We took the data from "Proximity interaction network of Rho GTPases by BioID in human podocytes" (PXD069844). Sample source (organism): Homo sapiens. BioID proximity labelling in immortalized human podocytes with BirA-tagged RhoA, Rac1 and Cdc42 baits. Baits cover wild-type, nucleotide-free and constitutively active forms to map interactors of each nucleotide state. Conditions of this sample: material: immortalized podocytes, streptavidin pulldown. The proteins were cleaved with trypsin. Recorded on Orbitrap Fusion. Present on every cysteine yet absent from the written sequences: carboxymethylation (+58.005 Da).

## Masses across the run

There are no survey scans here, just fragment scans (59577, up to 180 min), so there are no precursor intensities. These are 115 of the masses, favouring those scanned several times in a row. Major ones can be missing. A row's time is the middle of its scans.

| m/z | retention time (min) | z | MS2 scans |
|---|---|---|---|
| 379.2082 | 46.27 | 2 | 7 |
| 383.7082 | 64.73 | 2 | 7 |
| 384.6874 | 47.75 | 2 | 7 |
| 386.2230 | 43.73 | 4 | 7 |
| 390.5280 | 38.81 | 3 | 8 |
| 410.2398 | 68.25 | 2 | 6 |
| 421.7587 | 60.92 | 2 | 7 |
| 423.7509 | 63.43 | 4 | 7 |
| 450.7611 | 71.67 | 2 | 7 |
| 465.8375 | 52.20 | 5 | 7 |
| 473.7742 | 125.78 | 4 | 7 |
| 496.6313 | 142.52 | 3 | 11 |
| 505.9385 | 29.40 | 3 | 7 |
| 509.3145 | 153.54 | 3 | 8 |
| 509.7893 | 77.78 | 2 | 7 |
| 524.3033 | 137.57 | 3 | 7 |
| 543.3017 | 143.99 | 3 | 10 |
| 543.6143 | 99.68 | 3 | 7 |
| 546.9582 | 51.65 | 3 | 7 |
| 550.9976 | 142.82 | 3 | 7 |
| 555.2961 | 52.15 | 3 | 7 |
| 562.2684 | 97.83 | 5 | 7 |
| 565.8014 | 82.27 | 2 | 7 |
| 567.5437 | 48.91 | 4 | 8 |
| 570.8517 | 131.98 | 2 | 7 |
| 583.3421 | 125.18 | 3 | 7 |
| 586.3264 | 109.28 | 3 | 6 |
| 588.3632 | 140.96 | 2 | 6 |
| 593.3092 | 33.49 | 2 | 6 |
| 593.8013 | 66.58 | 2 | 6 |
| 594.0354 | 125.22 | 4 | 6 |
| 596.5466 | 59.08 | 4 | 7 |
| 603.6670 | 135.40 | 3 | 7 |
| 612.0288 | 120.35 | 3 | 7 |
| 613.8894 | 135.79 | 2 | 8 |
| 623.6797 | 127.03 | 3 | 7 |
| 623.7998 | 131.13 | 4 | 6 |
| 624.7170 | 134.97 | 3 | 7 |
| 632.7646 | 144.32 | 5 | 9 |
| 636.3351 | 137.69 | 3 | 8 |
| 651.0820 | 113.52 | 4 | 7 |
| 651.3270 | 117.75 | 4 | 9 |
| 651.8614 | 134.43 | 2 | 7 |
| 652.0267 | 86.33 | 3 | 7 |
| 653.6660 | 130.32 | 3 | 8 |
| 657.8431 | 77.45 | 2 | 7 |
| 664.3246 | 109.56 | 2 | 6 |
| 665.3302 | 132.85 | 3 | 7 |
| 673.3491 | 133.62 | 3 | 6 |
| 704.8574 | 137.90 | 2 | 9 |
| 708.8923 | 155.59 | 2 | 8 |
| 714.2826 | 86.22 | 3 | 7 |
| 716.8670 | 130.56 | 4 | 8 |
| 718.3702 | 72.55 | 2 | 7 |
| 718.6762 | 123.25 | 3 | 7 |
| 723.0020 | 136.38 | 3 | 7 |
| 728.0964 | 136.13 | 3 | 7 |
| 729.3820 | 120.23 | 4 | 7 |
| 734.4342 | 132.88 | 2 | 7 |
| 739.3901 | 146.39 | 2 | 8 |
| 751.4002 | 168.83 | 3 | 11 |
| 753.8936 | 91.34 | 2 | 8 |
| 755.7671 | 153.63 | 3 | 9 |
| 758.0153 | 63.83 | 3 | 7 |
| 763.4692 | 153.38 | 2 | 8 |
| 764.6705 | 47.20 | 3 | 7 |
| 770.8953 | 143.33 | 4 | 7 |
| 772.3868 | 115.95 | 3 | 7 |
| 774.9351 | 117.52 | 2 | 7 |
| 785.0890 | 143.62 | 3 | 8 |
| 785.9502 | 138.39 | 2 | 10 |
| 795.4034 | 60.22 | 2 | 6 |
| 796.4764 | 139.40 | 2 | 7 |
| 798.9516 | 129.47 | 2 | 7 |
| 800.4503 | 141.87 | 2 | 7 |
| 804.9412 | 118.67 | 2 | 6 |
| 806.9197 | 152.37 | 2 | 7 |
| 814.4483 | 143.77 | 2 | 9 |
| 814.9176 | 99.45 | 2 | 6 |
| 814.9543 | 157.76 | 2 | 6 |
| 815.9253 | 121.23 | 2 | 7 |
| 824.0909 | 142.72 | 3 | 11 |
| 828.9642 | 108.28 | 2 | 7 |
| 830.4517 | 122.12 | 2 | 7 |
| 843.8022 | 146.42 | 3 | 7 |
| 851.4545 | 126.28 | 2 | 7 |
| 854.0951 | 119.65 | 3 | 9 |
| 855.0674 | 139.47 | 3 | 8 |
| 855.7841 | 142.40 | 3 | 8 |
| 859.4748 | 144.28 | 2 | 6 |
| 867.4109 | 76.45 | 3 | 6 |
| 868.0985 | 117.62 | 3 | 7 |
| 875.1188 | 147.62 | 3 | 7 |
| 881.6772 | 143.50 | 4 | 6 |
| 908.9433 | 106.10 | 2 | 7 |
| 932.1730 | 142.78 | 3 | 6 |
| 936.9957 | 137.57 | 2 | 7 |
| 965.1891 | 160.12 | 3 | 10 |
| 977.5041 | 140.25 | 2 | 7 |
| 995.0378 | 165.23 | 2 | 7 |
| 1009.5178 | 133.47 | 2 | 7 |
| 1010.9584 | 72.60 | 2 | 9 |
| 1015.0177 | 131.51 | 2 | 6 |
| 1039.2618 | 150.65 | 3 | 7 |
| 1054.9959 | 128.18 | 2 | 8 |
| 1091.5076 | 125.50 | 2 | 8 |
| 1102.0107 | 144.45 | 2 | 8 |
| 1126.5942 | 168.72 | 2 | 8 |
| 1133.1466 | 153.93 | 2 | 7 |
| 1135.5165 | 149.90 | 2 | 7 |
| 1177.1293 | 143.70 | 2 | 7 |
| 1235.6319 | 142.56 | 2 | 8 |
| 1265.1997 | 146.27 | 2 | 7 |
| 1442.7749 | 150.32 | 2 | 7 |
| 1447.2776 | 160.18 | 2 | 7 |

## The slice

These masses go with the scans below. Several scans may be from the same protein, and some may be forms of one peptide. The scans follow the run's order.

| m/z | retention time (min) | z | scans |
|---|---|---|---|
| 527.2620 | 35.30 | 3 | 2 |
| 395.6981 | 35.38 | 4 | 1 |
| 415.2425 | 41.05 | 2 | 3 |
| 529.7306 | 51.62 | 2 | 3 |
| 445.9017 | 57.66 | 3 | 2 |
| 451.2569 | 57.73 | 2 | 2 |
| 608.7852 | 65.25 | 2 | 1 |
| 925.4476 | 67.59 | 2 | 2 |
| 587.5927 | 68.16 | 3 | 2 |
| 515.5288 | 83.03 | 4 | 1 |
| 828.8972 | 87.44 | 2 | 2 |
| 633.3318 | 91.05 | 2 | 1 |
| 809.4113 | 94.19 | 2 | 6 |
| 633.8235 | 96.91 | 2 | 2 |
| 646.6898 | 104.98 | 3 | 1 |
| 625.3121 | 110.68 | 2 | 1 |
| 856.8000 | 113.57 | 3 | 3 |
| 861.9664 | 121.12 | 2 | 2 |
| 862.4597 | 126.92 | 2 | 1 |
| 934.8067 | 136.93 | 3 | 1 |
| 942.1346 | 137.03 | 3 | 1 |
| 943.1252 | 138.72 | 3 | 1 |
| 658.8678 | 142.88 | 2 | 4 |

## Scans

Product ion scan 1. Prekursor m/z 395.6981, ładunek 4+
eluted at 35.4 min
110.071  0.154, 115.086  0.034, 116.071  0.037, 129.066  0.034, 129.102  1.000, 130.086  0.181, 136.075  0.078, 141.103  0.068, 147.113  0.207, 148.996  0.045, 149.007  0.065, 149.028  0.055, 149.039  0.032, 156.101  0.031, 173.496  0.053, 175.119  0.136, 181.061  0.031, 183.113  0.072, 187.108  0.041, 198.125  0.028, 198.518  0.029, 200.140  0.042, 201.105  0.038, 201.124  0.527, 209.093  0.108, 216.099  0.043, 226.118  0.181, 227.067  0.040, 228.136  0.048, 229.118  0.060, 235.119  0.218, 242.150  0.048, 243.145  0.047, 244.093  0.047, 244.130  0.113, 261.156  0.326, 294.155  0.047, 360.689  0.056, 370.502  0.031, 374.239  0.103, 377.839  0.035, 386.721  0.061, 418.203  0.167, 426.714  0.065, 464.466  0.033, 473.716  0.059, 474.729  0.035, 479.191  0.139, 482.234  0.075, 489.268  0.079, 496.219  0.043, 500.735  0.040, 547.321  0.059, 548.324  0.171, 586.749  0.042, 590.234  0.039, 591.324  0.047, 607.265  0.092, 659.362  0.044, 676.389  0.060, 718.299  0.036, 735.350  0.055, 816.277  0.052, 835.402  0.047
Matched peaks:
- 110.071: imm(H)
- 129.102: y1-H2O
- 130.086: y1-NH3
- 147.113: y1
- 201.124: a2
- 229.118: b2
- 243.145: y2-H2O
- 244.130: y2-NH3
- 261.156: y2
- 360.689: b6++
- 374.239: y3
- 418.203: b7++
- 473.716: b8-NH3++
- 479.191: internal-PHED
- 482.234: b8++
- 489.268: y4
- 591.324: b5
- 835.402: b7
Possible identities:
* DLKPHEDQQDINK: confident, 99%

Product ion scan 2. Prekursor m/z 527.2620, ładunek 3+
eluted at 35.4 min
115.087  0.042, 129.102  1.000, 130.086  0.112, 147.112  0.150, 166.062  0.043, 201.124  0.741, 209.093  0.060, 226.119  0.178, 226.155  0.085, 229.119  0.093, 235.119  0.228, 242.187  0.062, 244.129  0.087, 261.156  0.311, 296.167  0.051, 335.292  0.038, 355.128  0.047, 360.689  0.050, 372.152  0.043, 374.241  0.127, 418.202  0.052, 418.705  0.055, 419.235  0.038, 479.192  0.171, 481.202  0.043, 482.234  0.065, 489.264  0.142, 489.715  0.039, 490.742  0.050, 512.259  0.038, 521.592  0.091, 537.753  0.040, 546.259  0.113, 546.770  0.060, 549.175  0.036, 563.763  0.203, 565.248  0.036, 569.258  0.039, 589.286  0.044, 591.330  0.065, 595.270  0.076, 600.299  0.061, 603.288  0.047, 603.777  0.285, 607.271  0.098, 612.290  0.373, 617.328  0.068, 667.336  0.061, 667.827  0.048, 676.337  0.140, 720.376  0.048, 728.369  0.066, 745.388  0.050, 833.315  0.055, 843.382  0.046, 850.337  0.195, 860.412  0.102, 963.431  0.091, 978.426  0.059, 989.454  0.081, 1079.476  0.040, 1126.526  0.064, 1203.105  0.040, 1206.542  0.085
The same neutral mass as scan 1, in a different charge state and at about the same time. Shared peaks include that scan's b5, b6++, b7++, b8++, y1, y2, y3 and y4.
Matched peaks:
- 129.102: y1-H2O
- 130.086: y1-NH3
- 147.112: y1
- 201.124: a2
- 226.155: internal-KP
- 229.119: b2
- 235.119: internal-PH
- 242.187: internal-LK
- 244.129: y2-NH3
- 261.156: y2
- 296.167: b5++
- 360.689: b6++
- 372.152: internal-DQQ
- 374.241: y3
- 418.202: b7++
- 418.705: b7++ iso1
- 479.192: internal-PHED
- 482.234: b8++
- 489.264: y4
- 521.592: precursor-NH3+++
- 537.753: b9-NH3++
- 546.259: b9++
- 563.763: y9++
- 591.330: b5
- 595.270: b10-NH3++
- 600.299: y5-NH3
- 603.288: y10-H2O++
- 603.777: b10++
- 612.290: y10++
- 617.328: y5
- 667.336: y11-H2O++
- 667.827: y11-NH3++
- 676.337: y11++
- 720.376: b6
- 728.369: y6-NH3
- 745.388: y6
- 843.382: y7-NH3
- 860.412: y7
- 989.454: y8
- 1126.526: y9
- 1206.542: b10
Possible identities:
* DLKPHEDQQDINK: confident, 99%

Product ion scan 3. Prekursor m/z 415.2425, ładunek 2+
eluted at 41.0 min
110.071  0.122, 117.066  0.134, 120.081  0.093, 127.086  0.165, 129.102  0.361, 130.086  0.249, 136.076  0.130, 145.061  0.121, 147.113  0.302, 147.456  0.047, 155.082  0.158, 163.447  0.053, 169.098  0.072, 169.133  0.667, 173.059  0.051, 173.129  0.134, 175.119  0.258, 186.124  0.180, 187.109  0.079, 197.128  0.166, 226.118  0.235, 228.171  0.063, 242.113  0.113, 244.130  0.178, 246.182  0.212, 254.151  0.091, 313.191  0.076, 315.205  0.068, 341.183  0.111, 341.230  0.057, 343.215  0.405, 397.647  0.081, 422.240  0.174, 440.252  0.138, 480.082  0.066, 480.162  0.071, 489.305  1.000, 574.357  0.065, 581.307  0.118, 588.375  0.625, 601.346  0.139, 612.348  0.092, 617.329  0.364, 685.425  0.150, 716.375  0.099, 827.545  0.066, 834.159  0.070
Matched peaks:
- 117.066: a2
- 127.086: internal-GP-CO
- 129.102: y1-H2O
- 130.086: y1-NH3
- 145.061: b2
- 147.113: y1
- 155.082: internal-GP
- 169.098: internal-SV-H2O
- 169.133: internal-PV-CO
- 187.109: internal-SV
- 197.128: internal-PV
- 226.118: internal-VGS-H2O
- 228.171: y2-H2O
- 242.113: b3
- 244.130: internal-VGS
- 246.182: y2
- 254.151: internal-GPV
- 341.183: b4
- 343.215: y7++
- 440.252: internal-PVGSV
- 489.305: y5
- 588.375: y6
- 685.425: y7
Possible identities:
* SGPVGSVVK: confident, 99%

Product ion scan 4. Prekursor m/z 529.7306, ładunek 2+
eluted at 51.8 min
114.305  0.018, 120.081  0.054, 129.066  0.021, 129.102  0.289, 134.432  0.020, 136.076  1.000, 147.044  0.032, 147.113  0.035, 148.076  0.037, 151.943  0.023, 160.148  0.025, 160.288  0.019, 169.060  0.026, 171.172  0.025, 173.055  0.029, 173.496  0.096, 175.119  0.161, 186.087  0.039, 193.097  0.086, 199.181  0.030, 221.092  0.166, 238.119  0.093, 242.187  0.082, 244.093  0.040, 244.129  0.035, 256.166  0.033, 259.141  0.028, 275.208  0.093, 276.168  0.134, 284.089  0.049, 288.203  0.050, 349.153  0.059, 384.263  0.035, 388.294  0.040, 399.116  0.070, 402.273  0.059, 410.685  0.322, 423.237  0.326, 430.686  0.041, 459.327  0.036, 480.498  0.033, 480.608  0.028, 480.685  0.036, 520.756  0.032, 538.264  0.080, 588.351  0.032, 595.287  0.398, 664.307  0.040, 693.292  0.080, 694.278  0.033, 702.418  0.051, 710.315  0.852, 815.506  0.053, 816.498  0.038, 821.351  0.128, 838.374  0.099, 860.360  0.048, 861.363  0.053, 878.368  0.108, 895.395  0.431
Matched peaks:
- 120.081: imm(F)
- 136.076: imm(Y)
- 173.055: internal-N(+0.98)G
- 175.119: y1
- 186.087: internal-GQ
- 193.097: a2
- 221.092: b2
- 244.093: internal-QN(+0.98)
- 259.141: y2-NH3
- 276.168: y2
- 349.153: b3
- 410.685: y7-H2O++
- 423.237: y3
- 538.264: y4
- 595.287: y5
- 693.292: y6-NH3
- 710.315: y6
- 821.351: y7-NH3
- 838.374: y7
- 878.368: y8-NH3
- 895.395: y8
Possible identities:
* YGQN(+0.98)GDFTR: confident, 99%

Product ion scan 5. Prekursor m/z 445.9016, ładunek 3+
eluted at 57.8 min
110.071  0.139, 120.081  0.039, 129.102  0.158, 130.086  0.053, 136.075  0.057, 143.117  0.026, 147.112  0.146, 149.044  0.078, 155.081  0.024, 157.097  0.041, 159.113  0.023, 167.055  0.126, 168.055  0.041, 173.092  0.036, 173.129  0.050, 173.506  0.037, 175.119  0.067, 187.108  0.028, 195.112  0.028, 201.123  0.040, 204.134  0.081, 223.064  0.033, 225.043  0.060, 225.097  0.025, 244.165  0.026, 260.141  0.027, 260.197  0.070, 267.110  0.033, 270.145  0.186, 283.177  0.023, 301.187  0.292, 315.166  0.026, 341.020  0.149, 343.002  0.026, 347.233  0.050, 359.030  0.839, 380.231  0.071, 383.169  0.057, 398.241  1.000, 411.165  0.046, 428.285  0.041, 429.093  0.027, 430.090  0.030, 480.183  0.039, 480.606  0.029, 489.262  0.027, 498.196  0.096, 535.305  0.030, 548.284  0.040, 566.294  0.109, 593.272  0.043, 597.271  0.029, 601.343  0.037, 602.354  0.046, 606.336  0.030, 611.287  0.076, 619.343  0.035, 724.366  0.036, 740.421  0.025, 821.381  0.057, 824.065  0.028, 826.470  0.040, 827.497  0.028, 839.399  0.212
Matched peaks:
- 110.071: imm(H)
- 129.102: a2
- 130.086: y1-NH3
- 147.112: y1
- 157.097: b2
- 187.108: y2-NH3
- 204.134: y2
- 283.177: y3-H2O
- 301.187: y3
- 380.231: y4-H2O
- 398.241: y4
- 411.165: internal-GSEH
- 597.271: b6
- 826.470: y8
Possible identities:
* VGSEHSLLDPPGK: confident, 99%

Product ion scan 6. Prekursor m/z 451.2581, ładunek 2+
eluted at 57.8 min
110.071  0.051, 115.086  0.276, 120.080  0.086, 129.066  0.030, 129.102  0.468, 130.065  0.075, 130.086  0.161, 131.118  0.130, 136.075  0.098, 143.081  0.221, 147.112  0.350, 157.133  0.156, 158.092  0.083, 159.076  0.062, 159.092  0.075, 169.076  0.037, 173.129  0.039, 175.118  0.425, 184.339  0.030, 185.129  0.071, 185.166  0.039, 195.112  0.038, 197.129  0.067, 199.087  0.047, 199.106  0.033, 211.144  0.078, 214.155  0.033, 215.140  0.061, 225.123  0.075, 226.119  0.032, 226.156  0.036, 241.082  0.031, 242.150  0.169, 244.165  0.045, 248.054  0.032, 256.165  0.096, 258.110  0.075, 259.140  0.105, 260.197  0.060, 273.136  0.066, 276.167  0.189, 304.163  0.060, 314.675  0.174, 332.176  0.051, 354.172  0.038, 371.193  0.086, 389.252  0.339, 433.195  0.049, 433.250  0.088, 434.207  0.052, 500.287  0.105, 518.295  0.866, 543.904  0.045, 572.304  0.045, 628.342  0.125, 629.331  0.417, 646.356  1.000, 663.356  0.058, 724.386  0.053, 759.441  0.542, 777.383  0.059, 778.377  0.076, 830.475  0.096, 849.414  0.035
Matched peaks:
- 115.086: a2
- 143.081: b2
- 157.133: internal-AL-CO
- 158.092: y1-NH3
- 175.118: y1
- 185.129: internal-AL
- 197.129: internal-LT-H2O
- 214.155: internal-LQ-CO
- 215.140: internal-LT
- 242.150: internal-LQ
- 256.165: b3
- 258.110: internal-QE
- 259.140: y2-NH3
- 276.167: y2
- 314.675: y5-H2O++
- 371.193: internal-LQE
- 389.252: y3
- 500.287: y4-H2O
- 518.295: y4
- 628.342: y5-H2O
- 629.331: y5-NH3
- 646.356: y5
- 759.441: y6
- 830.475: y7
Possible identities:
* AALQELTR: confident, 99%

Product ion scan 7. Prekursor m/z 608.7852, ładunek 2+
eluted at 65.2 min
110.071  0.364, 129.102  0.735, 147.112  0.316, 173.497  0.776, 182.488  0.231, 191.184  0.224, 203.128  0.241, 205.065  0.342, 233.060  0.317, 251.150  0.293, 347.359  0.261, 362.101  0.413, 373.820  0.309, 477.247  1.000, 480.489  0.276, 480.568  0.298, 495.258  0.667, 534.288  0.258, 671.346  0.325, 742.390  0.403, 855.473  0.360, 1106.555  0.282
Matched peaks:
- 110.071: imm(H)
- 129.102: y1-H2O
- 147.112: y1
- 205.065: a2
- 233.060: b2
- 362.101: b3
- 534.288: y5
- 671.346: y6
- 742.390: y7
- 855.473: y8
Possible identities:
* CAEIAHNVSSK: confident, 99%

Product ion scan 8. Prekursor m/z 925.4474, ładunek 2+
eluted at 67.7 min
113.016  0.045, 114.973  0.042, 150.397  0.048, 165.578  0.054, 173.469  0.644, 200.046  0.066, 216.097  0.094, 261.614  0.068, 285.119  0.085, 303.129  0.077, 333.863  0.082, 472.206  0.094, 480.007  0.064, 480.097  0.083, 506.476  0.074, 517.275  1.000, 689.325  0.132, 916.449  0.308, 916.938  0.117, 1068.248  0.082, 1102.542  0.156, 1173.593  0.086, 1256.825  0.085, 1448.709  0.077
Matched peaks:
- 216.097: b2
- 285.119: b3-H2O
- 303.129: b3
- 472.206: b5-NH3
- 517.275: y5
- 689.325: y7
- 916.449: y9
- 916.938: precursor-NH3++
- 1102.542: y11
- 1173.593: y12
- 1448.709: y15
Possible identities:
* QSSVSSTASVNLGDPGSTR: fairly confident, 90%

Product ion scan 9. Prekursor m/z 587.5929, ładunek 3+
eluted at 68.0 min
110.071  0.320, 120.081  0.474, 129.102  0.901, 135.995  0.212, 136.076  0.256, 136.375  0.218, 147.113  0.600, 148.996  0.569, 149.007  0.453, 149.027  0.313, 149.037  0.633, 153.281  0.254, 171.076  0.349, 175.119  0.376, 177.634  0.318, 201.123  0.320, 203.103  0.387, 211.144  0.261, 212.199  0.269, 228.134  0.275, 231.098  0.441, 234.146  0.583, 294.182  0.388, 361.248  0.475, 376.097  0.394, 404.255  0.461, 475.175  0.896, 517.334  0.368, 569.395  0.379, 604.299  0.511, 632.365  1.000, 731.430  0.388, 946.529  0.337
Matched peaks:
- 110.071: imm(H)
- 129.102: y1-H2O
- 147.113: y1
- 203.103: a2
- 231.098: b2
- 234.146: y2
- 404.255: y4
- 517.334: y5
- 632.365: y6
- 731.430: y7
Possible identities:
* TEPHDSDCSVDLGISK: fairly confident, 90%

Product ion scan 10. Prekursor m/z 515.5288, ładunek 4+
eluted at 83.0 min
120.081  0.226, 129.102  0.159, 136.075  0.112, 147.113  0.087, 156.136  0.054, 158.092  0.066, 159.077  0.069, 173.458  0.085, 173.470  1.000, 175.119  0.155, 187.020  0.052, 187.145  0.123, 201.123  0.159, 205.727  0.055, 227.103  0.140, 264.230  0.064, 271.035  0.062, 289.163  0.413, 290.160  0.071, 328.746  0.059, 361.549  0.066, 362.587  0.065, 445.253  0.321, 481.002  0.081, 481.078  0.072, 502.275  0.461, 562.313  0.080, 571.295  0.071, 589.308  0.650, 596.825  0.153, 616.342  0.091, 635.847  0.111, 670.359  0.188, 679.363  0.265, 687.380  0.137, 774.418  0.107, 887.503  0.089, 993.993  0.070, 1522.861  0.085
Matched peaks:
- 120.081: b2-NH3++
- 158.092: y1-NH3
- 175.119: y1
- 201.123: internal-SI
- 227.103: internal-PE
- 289.163: y3
- 445.253: y5
- 502.275: y6
- 562.313: b10++
- 571.295: y7-H2O
- 589.308: y7
- 635.847: b11++
- 670.359: b12-H2O++
- 679.363: b12++
Possible identities:
* VRVEKDPELGFSISGGVGGR: fairly confident, 90%

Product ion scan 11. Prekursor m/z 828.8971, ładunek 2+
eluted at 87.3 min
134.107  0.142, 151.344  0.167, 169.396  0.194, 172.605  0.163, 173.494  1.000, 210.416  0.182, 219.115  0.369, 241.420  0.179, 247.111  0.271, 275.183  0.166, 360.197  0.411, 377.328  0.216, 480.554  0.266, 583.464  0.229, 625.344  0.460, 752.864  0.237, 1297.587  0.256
Matched peaks:
- 219.115: a2
- 247.111: b2
- 360.197: b3
- 625.344: y5
- 1297.587: y10
Possible identities:
* M(+15.99)VLTNYM(+15.99)FPQQPR: fairly confident, 90%

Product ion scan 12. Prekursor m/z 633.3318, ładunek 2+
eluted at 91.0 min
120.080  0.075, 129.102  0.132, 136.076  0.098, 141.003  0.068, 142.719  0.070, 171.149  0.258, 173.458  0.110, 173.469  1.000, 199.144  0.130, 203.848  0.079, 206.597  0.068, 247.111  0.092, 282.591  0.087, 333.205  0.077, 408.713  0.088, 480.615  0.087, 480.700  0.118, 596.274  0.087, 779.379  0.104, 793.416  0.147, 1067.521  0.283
Matched peaks:
- 120.080: imm(F)
- 129.102: y1-H2O
- 171.149: a2
- 199.144: b2
- 793.416: y7
- 1067.521: y9
Possible identities:
* VVCLIQNGSFK: tentative, 60%
* another sequence or form: tentative, 40%

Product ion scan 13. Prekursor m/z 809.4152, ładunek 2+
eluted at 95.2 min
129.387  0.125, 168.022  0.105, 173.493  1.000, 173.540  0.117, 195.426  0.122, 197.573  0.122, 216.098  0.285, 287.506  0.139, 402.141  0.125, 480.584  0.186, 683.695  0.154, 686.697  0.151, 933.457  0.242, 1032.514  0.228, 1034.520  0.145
Matched peaks:
- 216.098: b2
- 933.457: y8
- 1032.514: y9
Possible identities:
* TNLSAVVAAQSNWEK: tentative, 60%
* another sequence or form: tentative, 40%

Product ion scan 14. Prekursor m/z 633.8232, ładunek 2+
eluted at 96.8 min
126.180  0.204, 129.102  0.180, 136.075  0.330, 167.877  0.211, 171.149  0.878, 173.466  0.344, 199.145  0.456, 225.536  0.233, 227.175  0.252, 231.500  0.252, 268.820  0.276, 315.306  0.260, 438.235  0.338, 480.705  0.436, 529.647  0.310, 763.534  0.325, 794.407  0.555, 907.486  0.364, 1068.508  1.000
Matched peaks:
- 129.102: y1-H2O
- 171.149: a2
- 199.145: b2
- 227.175: internal-LI
- 438.235: y4
- 794.407: y7
- 907.486: y8
- 1068.508: y9
Possible identities:
* VVCLIQN(+0.98)GSFK: fairly confident, 90%

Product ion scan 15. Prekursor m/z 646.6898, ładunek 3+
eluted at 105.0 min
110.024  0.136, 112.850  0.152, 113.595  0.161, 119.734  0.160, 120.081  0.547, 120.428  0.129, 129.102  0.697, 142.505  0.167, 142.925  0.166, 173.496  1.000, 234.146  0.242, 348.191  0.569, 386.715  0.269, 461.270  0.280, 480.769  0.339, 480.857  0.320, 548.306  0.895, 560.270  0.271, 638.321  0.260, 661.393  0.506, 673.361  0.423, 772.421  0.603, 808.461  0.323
Matched peaks:
- 120.081: imm(F)
- 129.102: y1-H2O
- 234.146: y2
- 348.191: y3
- 386.715: b7++
- 461.270: y4
- 548.306: y5
- 560.270: b5
- 661.393: y6
- 673.361: b6
- 772.421: b7
- 808.461: y7
Possible identities:
* SKTQDIVLGTSFLSINSK: confident, 99%

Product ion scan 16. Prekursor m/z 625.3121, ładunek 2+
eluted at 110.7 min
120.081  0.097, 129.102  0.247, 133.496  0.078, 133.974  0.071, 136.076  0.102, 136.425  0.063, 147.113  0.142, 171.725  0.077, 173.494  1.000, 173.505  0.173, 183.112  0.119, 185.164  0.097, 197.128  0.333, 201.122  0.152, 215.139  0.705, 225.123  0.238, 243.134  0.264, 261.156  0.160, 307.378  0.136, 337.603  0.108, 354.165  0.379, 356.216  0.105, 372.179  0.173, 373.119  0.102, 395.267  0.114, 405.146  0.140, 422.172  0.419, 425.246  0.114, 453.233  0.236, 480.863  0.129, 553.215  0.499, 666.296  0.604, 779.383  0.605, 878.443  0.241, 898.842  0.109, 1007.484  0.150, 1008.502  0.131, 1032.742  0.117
Matched peaks:
- 129.102: y1-H2O
- 147.113: y1
- 215.139: a2
- 225.123: b2-H2O
- 243.134: b2
- 261.156: y2
- 354.165: b3-H2O
- 372.179: b3
- 405.146: y3-NH3
- 422.172: y3
- 453.233: b4-H2O
- 553.215: y4
- 666.296: y5
- 779.383: y6
- 878.443: y7
- 1007.484: y8
Possible identities:
* ELEVLLMCNK: confident, 99%

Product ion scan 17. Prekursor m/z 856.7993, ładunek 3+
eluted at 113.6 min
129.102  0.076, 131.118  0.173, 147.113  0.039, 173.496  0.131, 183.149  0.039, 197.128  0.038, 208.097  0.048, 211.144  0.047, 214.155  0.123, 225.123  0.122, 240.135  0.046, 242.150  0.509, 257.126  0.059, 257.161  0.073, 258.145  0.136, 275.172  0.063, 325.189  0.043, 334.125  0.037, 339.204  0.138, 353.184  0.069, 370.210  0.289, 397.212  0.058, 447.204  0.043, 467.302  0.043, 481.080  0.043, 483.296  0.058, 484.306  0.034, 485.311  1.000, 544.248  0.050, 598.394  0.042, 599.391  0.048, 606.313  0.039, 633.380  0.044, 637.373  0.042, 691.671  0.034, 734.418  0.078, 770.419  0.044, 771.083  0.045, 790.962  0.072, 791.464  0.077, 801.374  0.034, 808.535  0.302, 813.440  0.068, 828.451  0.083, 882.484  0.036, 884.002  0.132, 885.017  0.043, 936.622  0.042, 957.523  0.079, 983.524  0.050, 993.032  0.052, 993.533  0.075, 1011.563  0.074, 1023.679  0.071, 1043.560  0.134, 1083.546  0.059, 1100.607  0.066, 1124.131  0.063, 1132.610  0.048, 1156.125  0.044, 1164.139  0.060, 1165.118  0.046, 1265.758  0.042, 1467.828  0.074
Matched peaks:
- 129.102: y1-H2O
- 147.113: y1
- 183.149: internal-PL-CO
- 211.144: internal-PL
- 214.155: a2
- 225.123: b2-NH3
- 242.150: b2
- 257.126: internal-QQ
- 257.161: y2-H2O
- 258.145: y2-NH3
- 275.172: y2
- 334.125: internal-M(+15.99)W
- 339.204: internal-PLQ
- 353.184: b3-NH3
- 370.210: b3
- 467.302: y4-H2O
- 483.296: b4
- 485.311: y4
- 598.394: y5
- 633.380: y11++
- 637.373: b6-H2O
- 734.418: y13++
- 790.962: y14++
- 791.464: y14++ iso1
- 808.535: y7
- 884.002: y15++
- 936.622: y8
- 957.523: y16++
- 993.032: y17++
- 993.533: y17++ iso1
- 1011.563: y18-CH4SO++
- 1043.560: y18++
- 1083.546: b9-H2O
- 1164.139: y20++
- 1265.758: y11
- 1467.828: y13
Possible identities:
* LQQLTAM(+15.99)WLSDNQSKPLIPLQK: confident, 99%

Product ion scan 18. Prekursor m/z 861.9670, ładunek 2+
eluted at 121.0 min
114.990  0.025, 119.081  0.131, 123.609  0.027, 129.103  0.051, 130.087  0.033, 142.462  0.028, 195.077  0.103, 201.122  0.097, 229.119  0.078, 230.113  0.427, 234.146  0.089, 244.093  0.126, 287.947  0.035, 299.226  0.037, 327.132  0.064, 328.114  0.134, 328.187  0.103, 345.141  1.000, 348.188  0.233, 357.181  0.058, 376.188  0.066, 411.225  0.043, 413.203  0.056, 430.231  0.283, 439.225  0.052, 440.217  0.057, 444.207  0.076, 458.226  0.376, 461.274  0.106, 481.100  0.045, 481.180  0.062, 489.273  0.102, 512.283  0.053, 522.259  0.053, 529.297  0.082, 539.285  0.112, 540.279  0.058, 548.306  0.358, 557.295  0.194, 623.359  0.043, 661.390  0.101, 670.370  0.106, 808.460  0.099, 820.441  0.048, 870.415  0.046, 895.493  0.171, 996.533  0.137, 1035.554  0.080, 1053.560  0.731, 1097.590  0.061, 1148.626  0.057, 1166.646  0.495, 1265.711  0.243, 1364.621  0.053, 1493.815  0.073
Compared with scan 15, the neutral mass is about 215.13 Da lighter. Recurring here: that scan's y2, y3, y4, y5, y6 and y7. Moved by the same mass: scan 15's b5 to 345.141 (b3 here), b6 to 458.226 (b4 here), b7 to 557.295 (b5 here).
Matched peaks:
- 129.103: y1-H2O
- 130.087: y1-NH3
- 201.122: internal-LS
- 229.119: internal-DI
- 230.113: b2
- 234.146: y2
- 244.093: internal-QD
- 327.132: b3-H2O
- 328.114: b3-NH3
- 328.187: internal-DIV
- 345.141: b3
- 348.188: y3
- 357.181: internal-QDI
- 430.231: a4
- 440.217: b4-H2O
- 458.226: b4
- 461.274: y4
- 529.297: a5
- 539.285: b5-H2O
- 548.306: y5
- 557.295: b5
- 661.390: y6
- 808.460: y7
- 895.493: y8
- 996.533: y9
- 1035.554: y10-H2O
- 1053.560: y10
- 1148.626: y11-H2O
- 1166.646: y11
- 1265.711: y12
- 1493.815: y14
Possible identities:
* TQDIVLGTSFLSINSK: confident, 99%

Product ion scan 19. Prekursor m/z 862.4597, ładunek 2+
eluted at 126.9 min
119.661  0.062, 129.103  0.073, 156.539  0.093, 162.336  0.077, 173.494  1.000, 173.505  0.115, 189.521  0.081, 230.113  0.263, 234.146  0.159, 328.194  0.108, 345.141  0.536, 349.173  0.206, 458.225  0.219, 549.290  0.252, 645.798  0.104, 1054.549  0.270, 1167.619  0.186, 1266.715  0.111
Relative to scan 18, the neutral mass is about 0.99 Da heavier. The peaks in common include that scan's b2, b3, b4 and y2. Shifted by that mass: that scan's y3 to 349.173, y5 to 549.290, y10 to 1054.549, y11 to 1167.619, y12 to 1266.715.
Matched peaks:
- 129.103: y1-H2O
- 230.113: b2
- 234.146: y2
- 345.141: b3
- 349.173: y3
- 458.225: b4
- 549.290: y5
- 1054.549: y10
- 1167.619: y11
- 1266.715: y12
Possible identities:
* TQDIVLGTSFLSIN(+0.98)SK: confident, 99%

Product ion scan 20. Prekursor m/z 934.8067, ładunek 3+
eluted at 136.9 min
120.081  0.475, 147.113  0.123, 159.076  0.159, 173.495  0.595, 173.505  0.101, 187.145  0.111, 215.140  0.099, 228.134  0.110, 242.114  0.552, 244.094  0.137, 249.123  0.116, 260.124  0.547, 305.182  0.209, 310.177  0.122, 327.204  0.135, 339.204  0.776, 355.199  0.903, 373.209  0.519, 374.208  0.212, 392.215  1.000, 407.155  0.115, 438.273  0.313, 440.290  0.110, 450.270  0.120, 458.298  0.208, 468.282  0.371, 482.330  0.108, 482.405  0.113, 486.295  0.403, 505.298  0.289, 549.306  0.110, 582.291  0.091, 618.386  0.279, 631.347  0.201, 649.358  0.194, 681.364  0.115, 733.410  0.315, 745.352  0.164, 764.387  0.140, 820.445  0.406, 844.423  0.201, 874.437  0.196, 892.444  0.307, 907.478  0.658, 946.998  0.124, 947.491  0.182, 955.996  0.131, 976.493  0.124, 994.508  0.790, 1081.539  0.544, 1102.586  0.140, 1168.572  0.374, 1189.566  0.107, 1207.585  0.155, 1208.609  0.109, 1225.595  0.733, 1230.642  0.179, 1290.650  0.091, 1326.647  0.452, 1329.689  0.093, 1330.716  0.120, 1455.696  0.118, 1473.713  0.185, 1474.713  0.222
Matched peaks:
- 120.081: imm(F)
- 147.113: y1
- 159.076: b2
- 187.145: internal-TL-CO
- 215.140: internal-TL
- 228.134: internal-QV
- 242.114: b3-H2O
- 244.094: internal-DQ
- 249.123: internal-FT
- 260.124: b3
- 305.182: y3
- 339.204: internal-QPL
- 355.199: b4-H2O
- 373.209: b4
- 374.208: y4-H2O
- 392.215: y4
- 407.155: internal-YDQ
- 438.273: internal-PLQV
- 458.298: a5
- 468.282: b5-H2O
- 486.295: b5
- 505.298: y5
- 618.386: y6
- 631.347: b6-H2O
- 649.358: b6
- 733.410: y7
- 764.387: b7
- 820.445: y8
- 874.437: b8-H2O
- 892.444: b8
- 907.478: y9
- 955.996: y19++
- 976.493: y10-H2O
- 994.508: y10
- 1081.539: y11
- 1102.586: b10
- 1168.572: y12
- 1207.585: y13-H2O
- 1225.595: y13
- 1230.642: b11
- 1326.647: y14
- 1455.696: y15-H2O
- 1473.713: y15
- 1474.713: y15 iso1
Possible identities:
* SATLLYDQPLQVFTGSSSSSDLISGTK: confident, 99%

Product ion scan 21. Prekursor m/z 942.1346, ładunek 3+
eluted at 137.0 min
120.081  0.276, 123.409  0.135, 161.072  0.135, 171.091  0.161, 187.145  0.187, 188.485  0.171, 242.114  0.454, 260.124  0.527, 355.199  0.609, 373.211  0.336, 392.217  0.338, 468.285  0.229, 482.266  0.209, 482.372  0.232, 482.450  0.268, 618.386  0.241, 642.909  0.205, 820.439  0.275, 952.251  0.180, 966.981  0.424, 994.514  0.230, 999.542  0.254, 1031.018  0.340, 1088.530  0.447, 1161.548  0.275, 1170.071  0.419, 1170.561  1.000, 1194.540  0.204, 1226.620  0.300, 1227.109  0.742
Matched peaks: -
Possible identities: unassigned

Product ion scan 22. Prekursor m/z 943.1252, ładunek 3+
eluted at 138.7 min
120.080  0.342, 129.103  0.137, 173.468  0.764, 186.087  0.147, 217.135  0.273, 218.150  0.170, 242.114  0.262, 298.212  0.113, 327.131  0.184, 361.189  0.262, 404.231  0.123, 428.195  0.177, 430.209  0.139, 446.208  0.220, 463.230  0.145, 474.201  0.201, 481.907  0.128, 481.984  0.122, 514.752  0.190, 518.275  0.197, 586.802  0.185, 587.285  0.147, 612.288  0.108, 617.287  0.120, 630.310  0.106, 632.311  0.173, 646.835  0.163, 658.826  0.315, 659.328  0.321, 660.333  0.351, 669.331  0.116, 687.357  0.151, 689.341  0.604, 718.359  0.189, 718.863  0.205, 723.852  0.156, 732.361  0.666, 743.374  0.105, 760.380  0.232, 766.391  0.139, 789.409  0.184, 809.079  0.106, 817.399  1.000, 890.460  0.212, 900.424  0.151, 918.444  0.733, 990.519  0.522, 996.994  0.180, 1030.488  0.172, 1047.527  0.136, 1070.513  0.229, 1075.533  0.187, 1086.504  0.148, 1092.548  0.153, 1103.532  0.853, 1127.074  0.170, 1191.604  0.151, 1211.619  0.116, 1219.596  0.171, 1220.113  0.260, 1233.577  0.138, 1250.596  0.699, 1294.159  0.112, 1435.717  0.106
Matched peaks:
- 120.080: imm(F)
- 129.103: y1-H2O
- 186.087: internal-GQ
- 218.150: y2
- 242.114: b3
- 327.131: internal-PDN
- 404.231: y3
- 428.195: b5-H2O
- 430.209: internal-PFGQ
- 446.208: b5
- 474.201: internal-PDNF
- 514.752: y10-H2O++
- 518.275: y4
- 587.285: internal-PDNFI
- 617.287: y12-NH3++
- 632.311: y5
- 658.826: b12++
- 659.328: b12++ iso1
- 669.331: b7-H2O
- 687.357: b7
- 689.341: y6
- 723.852: b13-NH3++
- 732.361: b13++
- 760.380: y7
- 817.399: y8
- 900.424: y9-H2O
- 918.444: y9
- 990.519: b9
- 996.994: y18++
- 1070.513: y19++
- 1086.504: y11-NH3
- 1103.532: y11
- 1127.074: y20++
- 1219.596: y22++
- 1233.577: y12-NH3
- 1250.596: y12
Possible identities:
* SGPFGQLFRPDNFIFGQTGAGNNWAK via the M+1 peak: fairly confident, 90%

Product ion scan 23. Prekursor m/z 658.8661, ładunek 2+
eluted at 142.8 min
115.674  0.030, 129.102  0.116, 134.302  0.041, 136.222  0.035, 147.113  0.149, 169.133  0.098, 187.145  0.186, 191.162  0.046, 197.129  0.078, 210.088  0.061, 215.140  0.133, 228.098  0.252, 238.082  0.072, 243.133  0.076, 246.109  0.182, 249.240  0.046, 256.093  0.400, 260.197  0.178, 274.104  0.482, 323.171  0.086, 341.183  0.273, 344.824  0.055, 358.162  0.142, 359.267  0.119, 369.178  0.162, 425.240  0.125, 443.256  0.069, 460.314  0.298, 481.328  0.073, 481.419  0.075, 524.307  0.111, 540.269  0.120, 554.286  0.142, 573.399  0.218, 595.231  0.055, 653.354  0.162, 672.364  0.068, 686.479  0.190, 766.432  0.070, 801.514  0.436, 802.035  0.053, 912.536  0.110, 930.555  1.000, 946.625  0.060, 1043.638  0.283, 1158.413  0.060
Matched peaks:
- 129.102: y1-H2O
- 147.113: y1
- 187.145: internal-TI-CO
- 197.129: internal-TI-H2O
- 215.140: internal-TI
- 243.133: internal-IE
- 246.109: a3
- 256.093: b3-H2O
- 260.197: y2
- 274.104: b3
- 358.162: internal-IED
- 359.267: y3
- 369.178: b4-H2O
- 460.314: y4
- 573.399: y5
- 686.479: y6
- 801.514: y7
- 912.536: y8-H2O
- 930.555: y8
- 1043.638: y9
Possible identities:
* DGTIEDIITVLK: confident, 99%

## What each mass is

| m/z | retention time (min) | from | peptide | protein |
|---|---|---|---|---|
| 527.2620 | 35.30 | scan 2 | DLKPHEDQQDINK | ERBIN |
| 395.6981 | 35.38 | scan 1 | DLKPHEDQQDINK | ERBIN |
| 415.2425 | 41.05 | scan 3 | SGPVGSVVK | ERBIN |
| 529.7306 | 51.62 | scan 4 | YGQN(+0.98)GDFTR | SRP72 |
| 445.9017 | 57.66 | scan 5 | VGSEHSLLDPPGK | ERBIN |
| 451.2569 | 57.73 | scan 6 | AALQELTR | POLR1B |
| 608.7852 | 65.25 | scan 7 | CAEIAHNVSSK | RPL32 |
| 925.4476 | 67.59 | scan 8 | QSSVSSTASVNLGDPGSTR | ERBIN |
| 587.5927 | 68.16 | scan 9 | TEPHDSDCSVDLGISK | ERBIN |
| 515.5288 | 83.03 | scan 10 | VRVEKDPELGFSISGGVGGR | ERBIN |
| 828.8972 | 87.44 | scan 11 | M(+15.99)VLTNYM(+15.99)FPQQPR | ERBIN |
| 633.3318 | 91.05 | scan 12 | VVCLIQNGSFK (uncertain) | SRP72, if the peptide is right |
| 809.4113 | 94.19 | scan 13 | TNLSAVVAAQSNWEK (uncertain) | SRP72, if the peptide is right |
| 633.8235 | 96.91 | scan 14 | VVCLIQN(+0.98)GSFK | SRP72 |
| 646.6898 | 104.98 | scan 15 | SKTQDIVLGTSFLSINSK | ERBIN |
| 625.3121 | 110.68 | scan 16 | ELEVLLMCNK | RPL32 |
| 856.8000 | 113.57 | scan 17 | LQQLTAM(+15.99)WLSDNQSKPLIPLQK | ERBIN |
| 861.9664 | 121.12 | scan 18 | TQDIVLGTSFLSINSK | ERBIN |
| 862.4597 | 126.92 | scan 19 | TQDIVLGTSFLSIN(+0.98)SK | ERBIN |
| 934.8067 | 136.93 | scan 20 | SATLLYDQPLQVFTGSSSSSDLISGTK | ERBIN |
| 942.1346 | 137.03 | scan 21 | not assigned | - |
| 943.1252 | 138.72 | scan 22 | SGPFGQLFRPDNFIFGQTGAGNNWAK via the M+1 peak | TUBB6 |
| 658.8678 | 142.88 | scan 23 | DGTIEDIITVLK | FMNL3 |

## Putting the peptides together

- Scans 1, 2, 3, 5, 8, 9, 10, 11, 15, 17, 18, 19 and 20: 11 peptides of Erbin (ERBIN, Q96RT1). These scans cover residues 390-411, 420-432, 517-529, 784-801, 836-851, 861-869, 915-941, 1077-1095, 1177-1189 and 1324-1343 of its 1412 residues.
- Scans 4 and 14: 2 peptides of Signal recognition particle subunit SRP72 (SRP72, O76094). These scans cover residues 21-29 and 52-62 of its 671 residues. Scans 12 and 13 may belong here too.
- Scans 7 and 16: 2 peptides of Large ribosomal subunit protein eL32 (RPL32, P62910). These scans cover residues 84-93 and 96-106 of its 135 residues.